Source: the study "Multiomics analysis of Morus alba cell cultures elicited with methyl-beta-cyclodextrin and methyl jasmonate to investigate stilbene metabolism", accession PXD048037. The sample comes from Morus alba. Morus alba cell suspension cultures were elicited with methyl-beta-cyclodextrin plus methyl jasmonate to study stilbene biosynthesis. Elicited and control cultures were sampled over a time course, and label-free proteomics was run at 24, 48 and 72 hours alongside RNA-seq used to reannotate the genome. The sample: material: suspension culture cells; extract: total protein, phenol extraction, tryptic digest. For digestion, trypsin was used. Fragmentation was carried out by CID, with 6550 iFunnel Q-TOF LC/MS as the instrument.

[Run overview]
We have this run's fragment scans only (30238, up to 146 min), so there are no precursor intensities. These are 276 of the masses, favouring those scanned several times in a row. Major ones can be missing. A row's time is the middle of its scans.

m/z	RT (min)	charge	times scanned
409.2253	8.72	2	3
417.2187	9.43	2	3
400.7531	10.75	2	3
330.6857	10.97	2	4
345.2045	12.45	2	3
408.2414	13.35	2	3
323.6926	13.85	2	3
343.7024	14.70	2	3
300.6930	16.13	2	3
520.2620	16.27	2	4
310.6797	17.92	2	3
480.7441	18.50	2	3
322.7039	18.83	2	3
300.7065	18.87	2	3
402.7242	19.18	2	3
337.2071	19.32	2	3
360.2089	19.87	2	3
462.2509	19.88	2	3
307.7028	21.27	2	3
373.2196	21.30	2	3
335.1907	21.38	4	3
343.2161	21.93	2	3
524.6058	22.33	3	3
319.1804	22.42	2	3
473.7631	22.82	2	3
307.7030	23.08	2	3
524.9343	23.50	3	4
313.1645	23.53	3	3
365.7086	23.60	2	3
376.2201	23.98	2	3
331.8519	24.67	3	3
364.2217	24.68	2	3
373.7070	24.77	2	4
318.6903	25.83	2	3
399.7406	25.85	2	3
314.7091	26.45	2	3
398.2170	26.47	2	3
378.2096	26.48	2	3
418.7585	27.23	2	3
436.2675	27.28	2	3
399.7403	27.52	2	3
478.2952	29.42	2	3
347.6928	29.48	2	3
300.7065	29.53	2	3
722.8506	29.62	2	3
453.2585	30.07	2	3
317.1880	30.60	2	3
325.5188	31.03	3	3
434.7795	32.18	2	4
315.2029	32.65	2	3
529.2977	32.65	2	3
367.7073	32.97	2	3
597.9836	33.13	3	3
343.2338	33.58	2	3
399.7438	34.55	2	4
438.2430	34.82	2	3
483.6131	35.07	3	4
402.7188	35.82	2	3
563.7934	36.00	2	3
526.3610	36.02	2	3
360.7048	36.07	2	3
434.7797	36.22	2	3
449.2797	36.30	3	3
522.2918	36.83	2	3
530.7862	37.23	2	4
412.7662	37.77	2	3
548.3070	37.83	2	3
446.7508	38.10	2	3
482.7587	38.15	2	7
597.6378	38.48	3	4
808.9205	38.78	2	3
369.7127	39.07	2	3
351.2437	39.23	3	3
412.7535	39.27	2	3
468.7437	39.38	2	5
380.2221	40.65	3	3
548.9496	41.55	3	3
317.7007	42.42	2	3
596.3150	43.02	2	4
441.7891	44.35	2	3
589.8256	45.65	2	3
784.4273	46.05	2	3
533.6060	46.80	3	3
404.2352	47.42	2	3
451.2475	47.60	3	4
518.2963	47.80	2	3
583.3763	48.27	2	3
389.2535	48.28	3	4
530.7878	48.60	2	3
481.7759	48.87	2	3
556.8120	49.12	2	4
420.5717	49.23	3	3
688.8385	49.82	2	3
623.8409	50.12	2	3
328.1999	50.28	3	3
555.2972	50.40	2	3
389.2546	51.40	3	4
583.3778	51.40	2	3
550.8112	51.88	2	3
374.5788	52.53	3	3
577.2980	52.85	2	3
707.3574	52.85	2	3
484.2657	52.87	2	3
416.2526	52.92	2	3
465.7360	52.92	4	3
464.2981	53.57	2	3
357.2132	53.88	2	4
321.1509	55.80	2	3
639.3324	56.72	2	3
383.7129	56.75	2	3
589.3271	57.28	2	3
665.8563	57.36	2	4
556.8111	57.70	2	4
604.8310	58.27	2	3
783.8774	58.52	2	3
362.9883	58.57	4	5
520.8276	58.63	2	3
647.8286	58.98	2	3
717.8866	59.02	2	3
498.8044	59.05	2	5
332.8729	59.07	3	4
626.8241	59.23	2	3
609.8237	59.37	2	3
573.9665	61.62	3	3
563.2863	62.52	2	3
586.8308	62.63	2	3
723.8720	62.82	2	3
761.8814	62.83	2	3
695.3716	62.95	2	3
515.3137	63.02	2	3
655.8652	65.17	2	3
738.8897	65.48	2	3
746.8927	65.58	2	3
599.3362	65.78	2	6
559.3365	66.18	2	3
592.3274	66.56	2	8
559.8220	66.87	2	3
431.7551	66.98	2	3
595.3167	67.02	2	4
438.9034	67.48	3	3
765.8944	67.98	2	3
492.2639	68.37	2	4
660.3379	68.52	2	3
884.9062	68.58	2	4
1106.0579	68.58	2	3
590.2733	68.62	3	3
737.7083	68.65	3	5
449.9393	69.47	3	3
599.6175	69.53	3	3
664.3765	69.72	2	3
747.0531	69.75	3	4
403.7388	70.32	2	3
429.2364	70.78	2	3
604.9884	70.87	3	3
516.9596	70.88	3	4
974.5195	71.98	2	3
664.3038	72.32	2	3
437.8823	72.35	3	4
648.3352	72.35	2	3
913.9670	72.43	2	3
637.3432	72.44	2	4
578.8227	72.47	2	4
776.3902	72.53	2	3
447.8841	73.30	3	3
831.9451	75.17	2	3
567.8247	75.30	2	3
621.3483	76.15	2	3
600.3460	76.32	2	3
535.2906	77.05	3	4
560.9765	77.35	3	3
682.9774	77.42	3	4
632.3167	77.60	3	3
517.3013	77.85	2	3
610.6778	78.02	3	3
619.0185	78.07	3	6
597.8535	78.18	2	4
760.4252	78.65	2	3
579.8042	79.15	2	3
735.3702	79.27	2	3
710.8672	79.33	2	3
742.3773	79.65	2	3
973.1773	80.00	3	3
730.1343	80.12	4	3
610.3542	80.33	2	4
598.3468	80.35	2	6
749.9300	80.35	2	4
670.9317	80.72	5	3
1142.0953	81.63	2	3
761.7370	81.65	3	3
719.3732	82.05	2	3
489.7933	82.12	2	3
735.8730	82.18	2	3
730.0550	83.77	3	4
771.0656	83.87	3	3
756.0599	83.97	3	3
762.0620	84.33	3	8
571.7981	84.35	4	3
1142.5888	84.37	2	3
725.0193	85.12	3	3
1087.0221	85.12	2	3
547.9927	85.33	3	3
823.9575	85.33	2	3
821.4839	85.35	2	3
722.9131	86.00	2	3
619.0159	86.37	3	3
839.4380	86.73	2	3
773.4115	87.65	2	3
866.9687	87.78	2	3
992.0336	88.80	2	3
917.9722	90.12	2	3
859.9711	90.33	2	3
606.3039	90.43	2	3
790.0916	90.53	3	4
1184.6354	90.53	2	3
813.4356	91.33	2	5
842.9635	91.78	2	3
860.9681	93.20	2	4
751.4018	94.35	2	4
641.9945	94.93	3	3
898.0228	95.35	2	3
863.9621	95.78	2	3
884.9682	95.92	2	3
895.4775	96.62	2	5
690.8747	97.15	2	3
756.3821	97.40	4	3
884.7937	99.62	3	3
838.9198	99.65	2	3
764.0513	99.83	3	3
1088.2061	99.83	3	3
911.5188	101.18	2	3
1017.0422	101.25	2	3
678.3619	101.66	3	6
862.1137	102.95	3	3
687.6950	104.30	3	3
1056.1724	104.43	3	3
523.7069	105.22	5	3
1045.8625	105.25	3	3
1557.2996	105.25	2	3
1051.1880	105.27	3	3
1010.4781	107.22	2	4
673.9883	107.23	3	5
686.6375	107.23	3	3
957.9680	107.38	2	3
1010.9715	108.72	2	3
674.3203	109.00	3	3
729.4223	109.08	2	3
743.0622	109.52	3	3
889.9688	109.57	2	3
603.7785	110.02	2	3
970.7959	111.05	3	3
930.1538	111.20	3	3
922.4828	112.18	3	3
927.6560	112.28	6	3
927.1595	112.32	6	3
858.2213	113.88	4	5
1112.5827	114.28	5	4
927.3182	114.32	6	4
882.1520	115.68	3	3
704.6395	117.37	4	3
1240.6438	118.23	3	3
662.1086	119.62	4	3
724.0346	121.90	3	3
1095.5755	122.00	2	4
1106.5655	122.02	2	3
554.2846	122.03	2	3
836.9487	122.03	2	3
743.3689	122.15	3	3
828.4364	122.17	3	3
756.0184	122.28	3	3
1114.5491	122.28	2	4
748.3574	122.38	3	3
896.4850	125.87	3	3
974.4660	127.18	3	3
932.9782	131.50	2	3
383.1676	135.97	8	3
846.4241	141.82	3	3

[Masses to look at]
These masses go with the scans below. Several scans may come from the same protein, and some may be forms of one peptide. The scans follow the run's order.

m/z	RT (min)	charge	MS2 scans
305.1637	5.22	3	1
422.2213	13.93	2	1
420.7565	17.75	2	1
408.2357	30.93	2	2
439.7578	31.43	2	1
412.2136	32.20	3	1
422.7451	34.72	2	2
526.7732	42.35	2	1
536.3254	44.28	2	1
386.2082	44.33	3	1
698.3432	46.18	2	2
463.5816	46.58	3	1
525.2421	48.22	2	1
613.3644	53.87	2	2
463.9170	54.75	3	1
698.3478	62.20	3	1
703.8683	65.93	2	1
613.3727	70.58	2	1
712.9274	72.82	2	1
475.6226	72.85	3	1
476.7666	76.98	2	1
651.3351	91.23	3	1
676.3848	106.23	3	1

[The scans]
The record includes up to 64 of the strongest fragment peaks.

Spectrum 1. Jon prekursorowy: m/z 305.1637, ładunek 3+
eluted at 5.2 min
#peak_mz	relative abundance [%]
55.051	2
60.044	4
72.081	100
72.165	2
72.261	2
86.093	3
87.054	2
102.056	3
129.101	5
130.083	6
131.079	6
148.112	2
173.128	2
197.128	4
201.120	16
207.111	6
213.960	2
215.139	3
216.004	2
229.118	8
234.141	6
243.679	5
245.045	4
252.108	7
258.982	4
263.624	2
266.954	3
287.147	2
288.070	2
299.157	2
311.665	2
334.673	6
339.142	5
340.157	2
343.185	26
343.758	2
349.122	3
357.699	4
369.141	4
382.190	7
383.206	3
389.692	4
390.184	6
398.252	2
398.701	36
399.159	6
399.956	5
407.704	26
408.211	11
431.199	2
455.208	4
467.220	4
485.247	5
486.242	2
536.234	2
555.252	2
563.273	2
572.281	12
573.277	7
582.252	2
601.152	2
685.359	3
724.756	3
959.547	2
Proposed peptides: {"VELSHNSK": "99%"}
Source protein: Serine/arginine-rich splicing factor 7 (L484_027802, W9RD44, Morus notabilis)
Fragment annotation: 72.081 = immonium V; 398.701 = y7-H2O++; 343.185 = y6++; 407.704 = y7++; 201.120 = a2; 572.281 = y5; 229.118 = b2; 252.108 = int(HN); 234.141 = y2; 334.673 = y6-NH3++; 339.142 = int(SHN); 129.101 = y1-H2O; 485.247 = y4; 60.044 = immonium S; 102.056 = immonium E; 685.359 = y6; 299.157 = prec-H2O+++; 555.252 = y5-NH3

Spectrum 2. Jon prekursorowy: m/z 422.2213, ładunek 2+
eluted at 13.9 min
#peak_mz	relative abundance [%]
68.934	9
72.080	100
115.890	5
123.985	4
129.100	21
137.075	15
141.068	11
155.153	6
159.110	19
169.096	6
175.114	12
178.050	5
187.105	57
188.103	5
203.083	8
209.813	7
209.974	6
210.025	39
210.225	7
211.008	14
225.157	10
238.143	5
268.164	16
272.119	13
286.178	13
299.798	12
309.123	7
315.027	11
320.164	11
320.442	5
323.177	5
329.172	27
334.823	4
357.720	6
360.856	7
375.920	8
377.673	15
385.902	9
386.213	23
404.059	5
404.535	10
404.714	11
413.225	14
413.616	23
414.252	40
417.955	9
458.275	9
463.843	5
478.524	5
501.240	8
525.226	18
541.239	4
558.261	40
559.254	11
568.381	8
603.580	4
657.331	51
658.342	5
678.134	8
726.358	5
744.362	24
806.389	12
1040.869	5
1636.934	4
Proposed peptides: {"VSVGDGPGR": "99%"}
Source protein: Arginine biosynthesis bifunctional protein ArgJ, chloroplastic (L484_014761, W9QLY8, Morus notabilis)
Fragment annotation: 72.080 = immonium V; 187.105 = b2; 657.331 = y7; 558.261 = y6; 329.172 = y7++; 744.362 = y8; 386.213 = y4; 159.110 = a2; 268.164 = b3-H2O; 286.178 = b3; 320.164 = y7-H2O++; 501.240 = y5; 169.096 = b2-H2O; 726.358 = y8-H2O; 541.239 = y6-NH3

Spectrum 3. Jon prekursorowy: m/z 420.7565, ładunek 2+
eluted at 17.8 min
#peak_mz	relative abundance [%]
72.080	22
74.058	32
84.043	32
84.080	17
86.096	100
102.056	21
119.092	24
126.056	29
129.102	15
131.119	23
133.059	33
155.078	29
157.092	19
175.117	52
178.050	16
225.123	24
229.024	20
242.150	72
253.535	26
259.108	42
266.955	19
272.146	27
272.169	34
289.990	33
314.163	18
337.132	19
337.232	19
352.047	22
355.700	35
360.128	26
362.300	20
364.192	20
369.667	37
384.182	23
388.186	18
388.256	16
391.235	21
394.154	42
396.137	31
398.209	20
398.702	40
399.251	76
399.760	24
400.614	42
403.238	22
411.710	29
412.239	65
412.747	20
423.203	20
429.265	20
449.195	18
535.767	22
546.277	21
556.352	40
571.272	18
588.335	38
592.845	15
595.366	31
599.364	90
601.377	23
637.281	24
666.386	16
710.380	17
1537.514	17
Proposed peptides: unknown

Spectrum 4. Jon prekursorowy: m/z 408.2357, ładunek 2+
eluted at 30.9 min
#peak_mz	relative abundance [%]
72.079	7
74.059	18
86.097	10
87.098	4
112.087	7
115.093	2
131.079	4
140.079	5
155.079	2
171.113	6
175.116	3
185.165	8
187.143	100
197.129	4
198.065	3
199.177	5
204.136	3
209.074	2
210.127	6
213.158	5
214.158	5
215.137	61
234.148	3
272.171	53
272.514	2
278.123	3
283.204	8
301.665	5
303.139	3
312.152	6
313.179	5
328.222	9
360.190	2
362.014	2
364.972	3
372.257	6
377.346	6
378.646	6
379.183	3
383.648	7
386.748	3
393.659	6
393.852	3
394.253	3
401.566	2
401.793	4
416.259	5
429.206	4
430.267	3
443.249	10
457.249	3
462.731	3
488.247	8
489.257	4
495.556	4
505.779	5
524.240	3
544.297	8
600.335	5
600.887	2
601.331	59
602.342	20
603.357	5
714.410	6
Proposed peptides: {"TLLTDPR": "90%"}
Source protein: Cell division protein FtsZ-1-like protein (L484_014029, W9RBJ2, Morus notabilis)
Fragment annotation: 187.143 = a2; 215.137 = b2; 601.331 = y5; 272.171 = y2; 74.059 = a1; 443.249 = int(LLTD); 86.097 = immonium L/I; 328.222 = b3; 544.297 = b5; 488.247 = y4; 112.087 = immonium R-NH3; 714.410 = y6; 197.129 = b2-H2O; 175.116 = y1

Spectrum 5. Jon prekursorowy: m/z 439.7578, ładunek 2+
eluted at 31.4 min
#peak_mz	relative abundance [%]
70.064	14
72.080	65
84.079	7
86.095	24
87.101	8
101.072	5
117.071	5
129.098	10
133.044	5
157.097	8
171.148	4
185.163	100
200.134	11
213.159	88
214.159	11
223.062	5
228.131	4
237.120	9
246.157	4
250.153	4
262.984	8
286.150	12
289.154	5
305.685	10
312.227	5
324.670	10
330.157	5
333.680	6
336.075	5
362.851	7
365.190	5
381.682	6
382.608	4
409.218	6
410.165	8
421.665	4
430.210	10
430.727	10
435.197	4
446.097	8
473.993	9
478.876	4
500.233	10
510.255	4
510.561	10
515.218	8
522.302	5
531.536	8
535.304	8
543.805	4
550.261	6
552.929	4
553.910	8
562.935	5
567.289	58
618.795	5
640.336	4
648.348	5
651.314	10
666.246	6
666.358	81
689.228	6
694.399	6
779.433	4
Proposed peptides: {"VLVGTYAR": "95%"}
Source protein: acetylornithine transaminase (L484_016256, W9R2Z0, Morus notabilis)
Fragment annotation: 185.163 = a2; 213.159 = b2; 666.358 = y6; 72.080 = immonium V; 567.289 = y5; 86.095 = immonium L/I; 157.097 = int(VG); 409.218 = y3; 550.261 = y5-NH3; 333.680 = y6++; 648.348 = y6-H2O; 312.227 = b3; 246.157 = y2; 779.433 = y7

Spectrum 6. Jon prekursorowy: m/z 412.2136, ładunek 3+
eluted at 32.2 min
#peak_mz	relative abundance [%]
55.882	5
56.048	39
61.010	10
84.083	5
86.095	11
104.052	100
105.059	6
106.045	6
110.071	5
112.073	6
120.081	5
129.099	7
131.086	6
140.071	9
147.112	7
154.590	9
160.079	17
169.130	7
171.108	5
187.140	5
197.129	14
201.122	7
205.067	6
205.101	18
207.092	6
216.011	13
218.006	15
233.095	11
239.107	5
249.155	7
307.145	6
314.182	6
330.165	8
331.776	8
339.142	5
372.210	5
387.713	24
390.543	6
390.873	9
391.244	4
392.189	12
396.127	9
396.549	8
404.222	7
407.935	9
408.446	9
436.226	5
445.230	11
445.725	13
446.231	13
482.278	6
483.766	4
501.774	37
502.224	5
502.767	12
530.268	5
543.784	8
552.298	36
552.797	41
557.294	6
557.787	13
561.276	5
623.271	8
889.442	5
Proposed peptides: {"MTLDFHTNKK": "99%"}
Source protein: 40S ribosomal protein S17-4 (L484_027227, W9S189, Morus notabilis)
Fragment annotation: 104.052 = immonium M; 552.797 = y9++ 13C; 501.774 = y8++; 552.298 = y9++; 387.713 = y6++; 205.101 = a2; 233.095 = b2; 445.230 = y7++; 86.095 = immonium L/I; 543.784 = y9-NH3++; 330.165 = int(TLD); 147.112 = y1; 314.182 = y5++; 110.071 = immonium H; 120.081 = immonium F; 436.226 = y7-H2O++; 889.442 = y7

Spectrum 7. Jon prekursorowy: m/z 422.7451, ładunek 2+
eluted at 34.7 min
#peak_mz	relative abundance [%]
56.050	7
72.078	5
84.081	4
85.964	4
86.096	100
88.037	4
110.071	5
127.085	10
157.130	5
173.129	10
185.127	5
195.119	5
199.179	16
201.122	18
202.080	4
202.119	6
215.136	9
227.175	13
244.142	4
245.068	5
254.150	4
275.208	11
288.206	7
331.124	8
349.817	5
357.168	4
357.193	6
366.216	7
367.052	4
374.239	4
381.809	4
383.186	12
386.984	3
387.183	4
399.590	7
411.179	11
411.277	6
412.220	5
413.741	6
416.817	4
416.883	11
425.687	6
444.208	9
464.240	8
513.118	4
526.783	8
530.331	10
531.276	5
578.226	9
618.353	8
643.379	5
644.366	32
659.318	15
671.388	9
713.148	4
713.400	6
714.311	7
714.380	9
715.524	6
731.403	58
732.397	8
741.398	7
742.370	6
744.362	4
Proposed peptides: {"ISNEILR": "90%"}
Source protein: Arf-GAP domain-containing protein (L484_004147, W9QF08, Morus notabilis)
Fragment annotation: 86.096 = immonium L/I; 731.403 = y6; 644.366 = y5; 201.122 = b2; 199.179 = int(IL-CO); 227.175 = int(IL); 530.331 = y4; 173.129 = a2; 444.208 = b4; 714.380 = y6-NH3; 331.124 = int(SNE); 288.206 = y2; 413.741 = prec-H2O++; 713.400 = y6-H2O; 202.080 = int(SN)

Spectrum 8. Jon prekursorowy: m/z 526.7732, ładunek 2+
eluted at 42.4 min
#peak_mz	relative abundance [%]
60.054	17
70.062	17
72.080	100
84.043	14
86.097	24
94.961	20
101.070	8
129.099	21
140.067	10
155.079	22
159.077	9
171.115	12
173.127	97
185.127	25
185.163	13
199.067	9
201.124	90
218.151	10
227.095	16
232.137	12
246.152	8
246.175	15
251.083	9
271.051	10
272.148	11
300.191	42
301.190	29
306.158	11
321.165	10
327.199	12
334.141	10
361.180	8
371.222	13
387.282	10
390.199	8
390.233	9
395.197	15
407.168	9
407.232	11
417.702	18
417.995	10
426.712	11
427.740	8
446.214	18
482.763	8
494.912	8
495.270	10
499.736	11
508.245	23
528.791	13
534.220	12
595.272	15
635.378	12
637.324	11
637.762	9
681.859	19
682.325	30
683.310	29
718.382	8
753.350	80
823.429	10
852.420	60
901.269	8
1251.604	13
Proposed peptides: {"SLVASSFADR": "99%"}
Source protein: acetylornithine transaminase (L484_016256, W9R2Z0, Morus notabilis)
Fragment annotation: 72.080 = immonium V; 173.127 = a2; 201.124 = b2; 753.350 = y7; 852.420 = y8; 300.191 = b3; 682.325 = y6; 86.097 = immonium L/I; 508.245 = y4; 417.702 = y8-H2O++; 595.272 = y5; 371.222 = b4; 426.712 = y8++; 334.141 = int(FAD); 159.077 = int(AS); 361.180 = y3

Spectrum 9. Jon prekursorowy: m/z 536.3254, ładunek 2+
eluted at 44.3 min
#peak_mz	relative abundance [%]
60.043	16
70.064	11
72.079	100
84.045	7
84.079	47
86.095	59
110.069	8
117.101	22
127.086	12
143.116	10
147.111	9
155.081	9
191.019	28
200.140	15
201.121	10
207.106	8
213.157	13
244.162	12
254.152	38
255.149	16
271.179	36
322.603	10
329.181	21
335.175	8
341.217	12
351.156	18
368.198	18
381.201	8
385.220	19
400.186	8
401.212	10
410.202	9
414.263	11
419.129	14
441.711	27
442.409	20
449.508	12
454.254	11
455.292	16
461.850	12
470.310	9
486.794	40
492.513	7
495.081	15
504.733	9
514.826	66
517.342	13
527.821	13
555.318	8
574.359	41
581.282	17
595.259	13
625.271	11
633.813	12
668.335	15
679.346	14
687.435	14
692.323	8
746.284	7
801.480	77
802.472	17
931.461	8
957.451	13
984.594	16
Proposed peptides: {"VK[Carbamyl]NIGASLVK": "90%"}
Source protein: Chaperonin CPN60-2 (L484_026878, W9RE69, Morus notabilis)
Fragment annotation: 72.079 = immonium V; 801.480 = y8; 86.095 = immonium L/I; 84.079 = immonium K-NH3; 574.359 = y6; 486.794 = y9++; 254.152 = b2-NH3; 271.179 = b2; 329.181 = int(IGAS); 385.220 = b3; 368.198 = b3-NH3; 687.435 = y7; 527.821 = prec-NH3++; 517.342 = y5; 147.111 = y1; 555.318 = b5

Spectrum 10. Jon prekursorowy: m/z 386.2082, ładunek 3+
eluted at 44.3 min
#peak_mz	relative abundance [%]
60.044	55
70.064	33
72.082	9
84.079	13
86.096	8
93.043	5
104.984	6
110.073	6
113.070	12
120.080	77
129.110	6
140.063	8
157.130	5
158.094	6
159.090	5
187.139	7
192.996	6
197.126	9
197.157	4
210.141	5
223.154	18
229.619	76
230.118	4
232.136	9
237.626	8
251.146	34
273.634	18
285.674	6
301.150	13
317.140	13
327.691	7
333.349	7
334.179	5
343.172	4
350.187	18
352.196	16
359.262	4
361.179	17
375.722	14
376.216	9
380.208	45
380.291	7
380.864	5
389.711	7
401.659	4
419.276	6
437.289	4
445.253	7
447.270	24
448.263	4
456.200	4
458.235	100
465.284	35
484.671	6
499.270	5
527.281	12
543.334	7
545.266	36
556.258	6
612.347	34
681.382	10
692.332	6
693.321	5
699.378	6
Proposed peptides: unknown

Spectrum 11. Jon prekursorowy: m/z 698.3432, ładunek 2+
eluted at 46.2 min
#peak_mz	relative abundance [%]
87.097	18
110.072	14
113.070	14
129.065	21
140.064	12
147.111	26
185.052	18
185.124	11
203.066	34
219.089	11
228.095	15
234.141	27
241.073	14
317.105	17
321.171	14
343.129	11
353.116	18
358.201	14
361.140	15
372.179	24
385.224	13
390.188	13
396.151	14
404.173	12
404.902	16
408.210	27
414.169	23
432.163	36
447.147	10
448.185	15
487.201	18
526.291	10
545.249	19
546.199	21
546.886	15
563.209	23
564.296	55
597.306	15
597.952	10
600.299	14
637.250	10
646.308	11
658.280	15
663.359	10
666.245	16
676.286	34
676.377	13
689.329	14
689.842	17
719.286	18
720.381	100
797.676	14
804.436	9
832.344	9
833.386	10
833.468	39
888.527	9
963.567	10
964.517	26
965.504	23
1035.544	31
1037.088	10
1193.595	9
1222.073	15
Proposed peptides: {"DSGTAMLGVGVSSSK": "99%"}
Source protein: Cell division protein FtsZ-1-like protein (L484_014029, W9RBJ2, Morus notabilis)
Fragment annotation: 720.381 = y8; 564.296 = y6; 833.468 = y9; 432.163 = b5; 676.286 = b7; 203.066 = b2; 1035.544 = y11; 234.141 = y2; 408.210 = y4; 964.517 = y10; 147.111 = y1; 563.209 = b6; 414.169 = b5-H2O; 185.052 = b2-H2O; 689.842 = prec-NH3++; 658.280 = b7-H2O; 597.306 = y13++; 361.140 = b4; 321.171 = y3; 689.329 = prec-H2O++; 390.188 = y4-H2O; 404.173 = a5; 343.129 = b4-H2O; 663.359 = y7; 1193.595 = y13

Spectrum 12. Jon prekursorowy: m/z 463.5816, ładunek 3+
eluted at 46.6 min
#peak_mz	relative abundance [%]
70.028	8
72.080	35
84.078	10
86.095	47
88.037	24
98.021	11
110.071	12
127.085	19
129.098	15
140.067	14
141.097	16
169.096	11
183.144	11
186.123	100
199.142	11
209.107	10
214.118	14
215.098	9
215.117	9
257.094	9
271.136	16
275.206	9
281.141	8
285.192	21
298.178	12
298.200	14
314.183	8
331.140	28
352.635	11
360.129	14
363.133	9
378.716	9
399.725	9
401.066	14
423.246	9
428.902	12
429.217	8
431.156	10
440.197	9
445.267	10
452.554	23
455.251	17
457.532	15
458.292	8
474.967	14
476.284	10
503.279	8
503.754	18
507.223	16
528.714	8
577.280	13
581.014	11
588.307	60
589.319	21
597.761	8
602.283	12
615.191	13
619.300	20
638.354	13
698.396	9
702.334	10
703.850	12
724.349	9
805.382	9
Proposed peptides: {"NVGIC[Carbamidomethyl]LINDDKK": "90%"}
Source protein: Nudix hydrolase 26 (L484_012599, W9QL02, Morus notabilis)
Fragment annotation: 186.123 = a2; 588.307 = y10++; 86.095 = immonium L/I; 72.080 = immonium V; 331.140 = int(GIC[Carbamidomethyl]); 619.300 = y5; 271.136 = b3; 214.118 = b2; 602.283 = y5-NH3; 423.246 = y7++; 275.206 = y2

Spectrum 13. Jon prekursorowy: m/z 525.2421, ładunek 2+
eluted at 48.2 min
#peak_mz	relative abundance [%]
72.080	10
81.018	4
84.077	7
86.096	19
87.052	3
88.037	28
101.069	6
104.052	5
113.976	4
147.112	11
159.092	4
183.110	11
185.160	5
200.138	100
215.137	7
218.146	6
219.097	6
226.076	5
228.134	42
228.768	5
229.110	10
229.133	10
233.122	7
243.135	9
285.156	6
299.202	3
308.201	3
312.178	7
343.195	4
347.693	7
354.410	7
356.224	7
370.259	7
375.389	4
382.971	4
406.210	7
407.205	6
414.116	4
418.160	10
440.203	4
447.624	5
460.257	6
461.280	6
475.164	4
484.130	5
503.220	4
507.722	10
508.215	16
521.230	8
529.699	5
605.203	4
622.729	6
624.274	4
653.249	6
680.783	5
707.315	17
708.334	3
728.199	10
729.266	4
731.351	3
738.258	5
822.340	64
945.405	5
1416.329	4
Proposed peptides: {"NIDWDGMAK": "99%"}
Source protein: ATP synthase subunit d, mitochondrial (L484_014126, W9SNX9, Morus notabilis)
Fragment annotation: 200.138 = a2; 822.340 = y7; 228.134 = b2; 86.096 = immonium L/I; 707.315 = y6; 147.112 = y1; 521.230 = y5; 406.210 = y4; 218.146 = y2; 104.052 = immonium M; 503.220 = y5-H2O; 159.092 = immonium W

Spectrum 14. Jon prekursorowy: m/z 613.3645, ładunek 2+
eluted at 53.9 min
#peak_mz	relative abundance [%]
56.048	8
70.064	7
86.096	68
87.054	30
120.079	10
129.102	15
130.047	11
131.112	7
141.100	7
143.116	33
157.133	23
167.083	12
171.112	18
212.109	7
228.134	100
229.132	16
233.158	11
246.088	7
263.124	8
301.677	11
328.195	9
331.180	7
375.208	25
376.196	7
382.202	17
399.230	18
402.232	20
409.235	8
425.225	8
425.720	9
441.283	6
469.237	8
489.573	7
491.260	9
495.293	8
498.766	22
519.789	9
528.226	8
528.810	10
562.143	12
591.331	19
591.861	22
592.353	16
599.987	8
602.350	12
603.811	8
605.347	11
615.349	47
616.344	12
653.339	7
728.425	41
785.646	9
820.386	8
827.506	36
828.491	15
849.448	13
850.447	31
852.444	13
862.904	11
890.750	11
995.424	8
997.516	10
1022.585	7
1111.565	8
Proposed peptides: not identified

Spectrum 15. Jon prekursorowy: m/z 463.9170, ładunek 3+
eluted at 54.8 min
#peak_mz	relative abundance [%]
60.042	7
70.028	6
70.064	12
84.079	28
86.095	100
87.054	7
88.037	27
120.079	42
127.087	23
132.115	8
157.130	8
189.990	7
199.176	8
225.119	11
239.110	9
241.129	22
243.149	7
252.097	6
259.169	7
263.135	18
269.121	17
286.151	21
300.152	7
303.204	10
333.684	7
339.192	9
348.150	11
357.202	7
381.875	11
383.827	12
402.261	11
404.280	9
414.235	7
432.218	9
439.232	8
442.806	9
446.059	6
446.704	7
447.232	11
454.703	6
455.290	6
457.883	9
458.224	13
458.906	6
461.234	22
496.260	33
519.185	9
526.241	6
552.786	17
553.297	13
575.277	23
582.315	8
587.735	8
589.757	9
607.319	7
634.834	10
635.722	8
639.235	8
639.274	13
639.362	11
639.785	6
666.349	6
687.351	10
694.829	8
Proposed peptides: no confident match

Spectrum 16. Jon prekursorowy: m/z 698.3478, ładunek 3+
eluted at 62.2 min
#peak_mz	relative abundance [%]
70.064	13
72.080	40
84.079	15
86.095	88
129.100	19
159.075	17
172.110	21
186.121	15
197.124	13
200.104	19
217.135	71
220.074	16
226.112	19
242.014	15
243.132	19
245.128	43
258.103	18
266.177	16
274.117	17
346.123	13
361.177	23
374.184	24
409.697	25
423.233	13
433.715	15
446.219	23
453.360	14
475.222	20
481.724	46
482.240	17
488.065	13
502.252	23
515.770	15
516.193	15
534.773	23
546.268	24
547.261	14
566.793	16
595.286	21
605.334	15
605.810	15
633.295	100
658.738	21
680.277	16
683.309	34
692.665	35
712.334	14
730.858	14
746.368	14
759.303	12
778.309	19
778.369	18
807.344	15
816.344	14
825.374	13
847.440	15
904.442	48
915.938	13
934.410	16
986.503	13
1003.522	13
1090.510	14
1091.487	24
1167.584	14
Proposed peptides: {"MISTSEEIAQVGTISANGER": "90%"}
Source protein: Chaperonin CPN60-2 (L484_026878, W9RE69, Morus notabilis)
Fragment annotation: 633.295 = y6; 86.095 = immonium L/I; 217.135 = a2; 904.442 = y9; 245.128 = b2; 72.080 = immonium V; 692.665 = prec-NH3+++; 546.268 = y5; 502.252 = y10++; 361.177 = y3; 475.222 = y4; 778.309 = b7; 243.132 = int(EI); 778.369 = y15-H2O++; 159.075 = int(GT); 847.440 = y8; 1090.510 = b10; 746.368 = y7; 986.503 = y10-NH3; 915.938 = y18-H2O++; 1003.522 = y10; 346.123 = int(SEE)

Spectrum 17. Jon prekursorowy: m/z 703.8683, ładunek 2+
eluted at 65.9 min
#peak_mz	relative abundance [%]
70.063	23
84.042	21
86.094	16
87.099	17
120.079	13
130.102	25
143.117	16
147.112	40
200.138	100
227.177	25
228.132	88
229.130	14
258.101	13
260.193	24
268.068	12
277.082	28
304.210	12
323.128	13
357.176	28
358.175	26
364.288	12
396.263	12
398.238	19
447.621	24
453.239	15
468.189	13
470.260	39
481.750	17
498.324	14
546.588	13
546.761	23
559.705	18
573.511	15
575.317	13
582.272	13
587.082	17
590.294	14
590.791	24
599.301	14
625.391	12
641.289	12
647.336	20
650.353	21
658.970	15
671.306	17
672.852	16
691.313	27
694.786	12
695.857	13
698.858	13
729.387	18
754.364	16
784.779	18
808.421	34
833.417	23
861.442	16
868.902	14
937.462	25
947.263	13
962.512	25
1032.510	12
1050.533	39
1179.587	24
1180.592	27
Proposed peptides: {"NIELEGTFDQIK": "90%"}
Source protein: Zinc finger CCCH domain-containing protein 14 (L484_018413, W9QK76, Morus notabilis)
Fragment annotation: 200.138 = a2; 228.132 = b2; 147.112 = y1; 470.260 = b4; 1050.533 = y9; 808.421 = y7; 357.176 = b3; 1180.592 = y10 13C; 937.462 = y8; 1179.587 = y10; 260.193 = y2; 650.353 = y5; 86.094 = immonium L/I; 453.239 = b4-NH3; 599.301 = b5; 590.294 = y10++; 120.079 = immonium F; 582.272 = b5-NH3

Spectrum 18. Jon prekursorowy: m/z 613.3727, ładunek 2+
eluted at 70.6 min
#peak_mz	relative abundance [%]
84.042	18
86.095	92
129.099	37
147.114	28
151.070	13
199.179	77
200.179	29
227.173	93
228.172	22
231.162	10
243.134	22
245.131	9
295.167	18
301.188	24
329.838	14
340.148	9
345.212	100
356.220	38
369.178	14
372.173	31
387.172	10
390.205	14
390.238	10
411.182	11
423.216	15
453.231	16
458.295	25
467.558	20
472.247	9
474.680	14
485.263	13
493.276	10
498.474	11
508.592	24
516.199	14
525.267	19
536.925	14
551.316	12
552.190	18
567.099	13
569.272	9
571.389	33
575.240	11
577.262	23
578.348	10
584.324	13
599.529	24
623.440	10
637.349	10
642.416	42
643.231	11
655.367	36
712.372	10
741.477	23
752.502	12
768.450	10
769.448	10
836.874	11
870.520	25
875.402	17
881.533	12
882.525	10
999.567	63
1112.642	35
Proposed peptides: {"ILEEVALIPTK": "99%"}
Source protein: 40S ribosomal protein S17-4 (L484_027227, W9S189, Morus notabilis)
Fragment annotation: 345.212 = y3; 227.173 = b2; 86.095 = immonium L/I; 199.179 = a2; 999.567 = y9; 642.416 = y6; 356.220 = b3; 655.367 = b6; 1112.642 = y10; 571.389 = y5; 372.173 = int(LEE); 147.114 = y1; 870.520 = y8; 458.295 = y4; 741.477 = y7; 243.134 = int(LE); 485.263 = b4; 584.324 = b5; 881.533 = b8; 637.349 = b6-H2O; 768.450 = b7

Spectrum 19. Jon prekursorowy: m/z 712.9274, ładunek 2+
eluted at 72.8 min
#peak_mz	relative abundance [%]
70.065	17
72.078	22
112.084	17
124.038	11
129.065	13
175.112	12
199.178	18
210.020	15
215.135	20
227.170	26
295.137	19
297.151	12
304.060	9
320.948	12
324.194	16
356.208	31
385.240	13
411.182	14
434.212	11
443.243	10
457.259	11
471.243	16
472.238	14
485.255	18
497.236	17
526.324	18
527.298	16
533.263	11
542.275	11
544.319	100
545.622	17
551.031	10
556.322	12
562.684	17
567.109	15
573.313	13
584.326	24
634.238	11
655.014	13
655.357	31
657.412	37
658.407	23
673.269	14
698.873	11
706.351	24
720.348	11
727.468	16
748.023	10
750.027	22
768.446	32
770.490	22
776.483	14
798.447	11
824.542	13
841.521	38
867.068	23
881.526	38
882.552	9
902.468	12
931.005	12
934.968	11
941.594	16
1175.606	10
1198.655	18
Proposed peptides: {"ILEEVALIPTK[Carbamyl]R": "40%", "other": "60%"}
Source protein: 40S ribosomal protein S17-4 (L484_027227, W9S189, Morus notabilis), if the peptide is right
Fragment annotation: 544.319 = y4; 881.526 = b8; 841.521 = y7; 657.412 = y5; 768.446 = b7; 655.357 = b6; 227.170 = b2; 584.326 = b5; 770.490 = y6; 72.078 = immonium V; 199.178 = a2; 1198.655 = y10; 485.255 = b4; 526.324 = y9-H2O++; 70.065 = immonium P; 471.243 = int(LEEV); 527.298 = y4-NH3

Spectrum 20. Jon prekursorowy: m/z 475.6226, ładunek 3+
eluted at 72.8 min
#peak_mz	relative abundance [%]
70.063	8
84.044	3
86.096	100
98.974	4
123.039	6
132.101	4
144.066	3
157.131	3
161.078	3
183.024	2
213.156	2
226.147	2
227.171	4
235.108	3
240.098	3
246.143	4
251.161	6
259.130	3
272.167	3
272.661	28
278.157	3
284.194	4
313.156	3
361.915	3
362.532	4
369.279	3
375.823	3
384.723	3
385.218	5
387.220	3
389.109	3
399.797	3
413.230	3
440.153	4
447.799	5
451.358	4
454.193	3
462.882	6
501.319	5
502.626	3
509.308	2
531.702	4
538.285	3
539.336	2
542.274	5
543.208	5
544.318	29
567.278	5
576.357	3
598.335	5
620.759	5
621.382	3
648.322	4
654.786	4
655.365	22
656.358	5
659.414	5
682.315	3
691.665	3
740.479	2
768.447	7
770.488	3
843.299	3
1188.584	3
Proposed peptides: unknown

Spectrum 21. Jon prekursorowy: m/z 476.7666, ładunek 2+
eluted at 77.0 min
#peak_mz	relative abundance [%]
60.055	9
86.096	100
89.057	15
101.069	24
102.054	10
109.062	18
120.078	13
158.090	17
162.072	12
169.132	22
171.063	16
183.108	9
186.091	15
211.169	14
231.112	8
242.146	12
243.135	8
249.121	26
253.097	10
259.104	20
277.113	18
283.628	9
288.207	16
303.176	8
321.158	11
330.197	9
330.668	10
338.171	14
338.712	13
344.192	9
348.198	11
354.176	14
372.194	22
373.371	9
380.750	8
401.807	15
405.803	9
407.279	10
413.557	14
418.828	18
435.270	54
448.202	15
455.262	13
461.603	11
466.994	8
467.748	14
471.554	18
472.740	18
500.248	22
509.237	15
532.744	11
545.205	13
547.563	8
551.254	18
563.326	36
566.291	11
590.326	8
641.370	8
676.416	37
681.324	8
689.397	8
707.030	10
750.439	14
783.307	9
Proposed peptides: {"EFLQFLR": "90%"}
Source protein: acetylornithine transaminase (L484_016256, W9R2Z0, Morus notabilis)
Fragment annotation: 86.096 = immonium L/I; 435.270 = y3; 676.416 = y5; 563.326 = y4; 249.121 = a2; 372.194 = b3-H2O; 500.248 = b4-H2O; 259.104 = b2-H2O; 277.113 = b2; 158.090 = y1-NH3; 288.207 = y2; 338.712 = y5++; 102.054 = a1; 330.197 = y5-NH3++

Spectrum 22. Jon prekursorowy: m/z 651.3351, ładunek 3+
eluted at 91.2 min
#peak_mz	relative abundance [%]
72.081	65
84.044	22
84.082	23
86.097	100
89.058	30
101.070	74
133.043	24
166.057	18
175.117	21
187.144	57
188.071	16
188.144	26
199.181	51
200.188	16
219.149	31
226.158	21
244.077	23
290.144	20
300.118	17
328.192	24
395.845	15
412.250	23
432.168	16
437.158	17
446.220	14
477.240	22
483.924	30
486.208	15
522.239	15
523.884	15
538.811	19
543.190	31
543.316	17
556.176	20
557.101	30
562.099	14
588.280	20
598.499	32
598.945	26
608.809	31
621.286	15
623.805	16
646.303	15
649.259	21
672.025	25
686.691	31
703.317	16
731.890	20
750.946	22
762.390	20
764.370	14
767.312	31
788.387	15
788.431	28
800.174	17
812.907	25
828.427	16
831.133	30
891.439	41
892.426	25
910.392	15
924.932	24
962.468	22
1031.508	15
Proposed peptides: {"TLYNELEVVEGMK[Carbamyl]LDR": "40%", "other": "60%"}
Source protein: Chaperonin CPN60-2 (L484_026878, W9RE69, Morus notabilis), if the peptide is right
Fragment annotation: 86.097 = immonium L/I; 72.081 = immonium V; 187.144 = a2; 891.439 = y7; 84.044 = immonium E-H2O; 175.117 = y1; 290.144 = y2; 762.390 = y6; 621.286 = b5; 446.220 = y7++

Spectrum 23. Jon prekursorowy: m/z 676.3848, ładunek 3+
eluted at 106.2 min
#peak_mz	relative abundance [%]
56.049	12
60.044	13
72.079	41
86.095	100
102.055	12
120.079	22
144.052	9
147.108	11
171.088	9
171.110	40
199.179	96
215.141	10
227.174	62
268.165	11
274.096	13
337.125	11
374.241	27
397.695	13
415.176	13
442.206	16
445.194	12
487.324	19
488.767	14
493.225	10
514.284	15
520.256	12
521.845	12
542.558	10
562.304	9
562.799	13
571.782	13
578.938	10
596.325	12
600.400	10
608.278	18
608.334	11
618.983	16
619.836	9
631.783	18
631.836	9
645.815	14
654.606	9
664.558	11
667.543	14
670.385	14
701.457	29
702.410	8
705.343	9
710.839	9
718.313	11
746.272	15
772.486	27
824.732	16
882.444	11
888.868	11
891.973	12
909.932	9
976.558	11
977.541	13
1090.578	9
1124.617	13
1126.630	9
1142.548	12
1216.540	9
Proposed peptides: {"LIVAEDVESDALATLILNK": "90%"}
Source protein: Chaperonin CPN60-2 (L484_026878, W9RE69, Morus notabilis)
Fragment annotation: 86.095 = immonium L/I; 199.179 = a2; 227.174 = b2; 72.079 = immonium V; 171.110 = int(VA); 701.457 = y6; 374.241 = y3; 772.486 = y7; 487.324 = y4; 670.385 = prec-H2O+++; 60.044 = immonium S; 415.176 = int(VAED); 102.055 = immonium E; 891.973 = y17-H2O++; 1142.548 = b11; 600.400 = y5

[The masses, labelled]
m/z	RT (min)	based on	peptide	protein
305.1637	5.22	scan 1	VELSHNSK	Serine/arginine-rich splicing factor 7 (W9RD44)
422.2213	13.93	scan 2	VSVGDGPGR	Arginine biosynthesis bifunctional protein ArgJ, chloroplastic (W9QLY8)
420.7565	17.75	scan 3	no label	-
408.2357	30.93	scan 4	TLLTDPR	Cell division protein FtsZ-1-like protein (W9RBJ2)
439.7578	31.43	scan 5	VLVGTYAR	acetylornithine transaminase (W9R2Z0)
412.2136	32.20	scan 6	MTLDFHTNKK	40S ribosomal protein S17-4 (W9S189)
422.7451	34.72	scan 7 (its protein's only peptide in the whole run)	ISNEILR	Arf-GAP domain-containing protein (W9QF08) (rests on one peptide)
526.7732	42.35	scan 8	SLVASSFADR	acetylornithine transaminase (W9R2Z0)
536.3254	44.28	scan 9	VK[Carbamyl]NIGASLVK	Chaperonin CPN60-2 (W9RE69)
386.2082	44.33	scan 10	no label	-
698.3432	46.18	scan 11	DSGTAMLGVGVSSSK	Cell division protein FtsZ-1-like protein (W9RBJ2)
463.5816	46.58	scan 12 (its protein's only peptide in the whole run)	NVGIC[Carbamidomethyl]LINDDKK	Nudix hydrolase 26 (W9QL02) (rests on one peptide)
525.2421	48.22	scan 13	NIDWDGMAK	ATP synthase subunit d, mitochondrial (W9SNX9)
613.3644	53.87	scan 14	no label	-
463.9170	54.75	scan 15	no label	-
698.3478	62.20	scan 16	MISTSEEIAQVGTISANGER	Chaperonin CPN60-2 (W9RE69)
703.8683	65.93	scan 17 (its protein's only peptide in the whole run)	NIELEGTFDQIK	Zinc finger CCCH domain-containing protein 14 (W9QK76) (rests on one peptide)
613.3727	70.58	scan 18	ILEEVALIPTK	40S ribosomal protein S17-4 (W9S189)
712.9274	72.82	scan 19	ILEEVALIPTK[Carbamyl]R (only a guess)	40S ribosomal protein S17-4 (W9S189), if the peptide is right
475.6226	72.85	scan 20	no label	-
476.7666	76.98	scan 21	EFLQFLR	acetylornithine transaminase (W9R2Z0)
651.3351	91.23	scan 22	TLYNELEVVEGMK[Carbamyl]LDR (only a guess)	Chaperonin CPN60-2 (W9RE69), if the peptide is right
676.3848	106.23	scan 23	LIVAEDVESDALATLILNK	Chaperonin CPN60-2 (W9RE69)

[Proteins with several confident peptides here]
- Scans 4 and 11: 2 peptides of Cell division protein FtsZ-1-like protein (L484_014029, W9RBJ2, Morus notabilis). These scans cover residues 278-292 and 380-386 of its 423 residues.
- Scans 5, 8 and 21: 3 peptides of acetylornithine transaminase (L484_016256, W9R2Z0, Morus notabilis). These scans cover residues 73-80, 130-139 and 249-255 of its 448 residues.
- Scans 6 and 18: 2 peptides of 40S ribosomal protein S17-4 (L484_027227, W9S189, Morus notabilis). These scans cover residues 24-44 of its 174 residues. Scan 19 may belong here too.
- Scans 9, 16 and 23: 3 peptides of Chaperonin CPN60-2 (L484_026878, W9RE69, Morus notabilis). These scans cover residues 97-106, 168-187 and 279-297 of its 378 residues. Scan 22 may belong here too.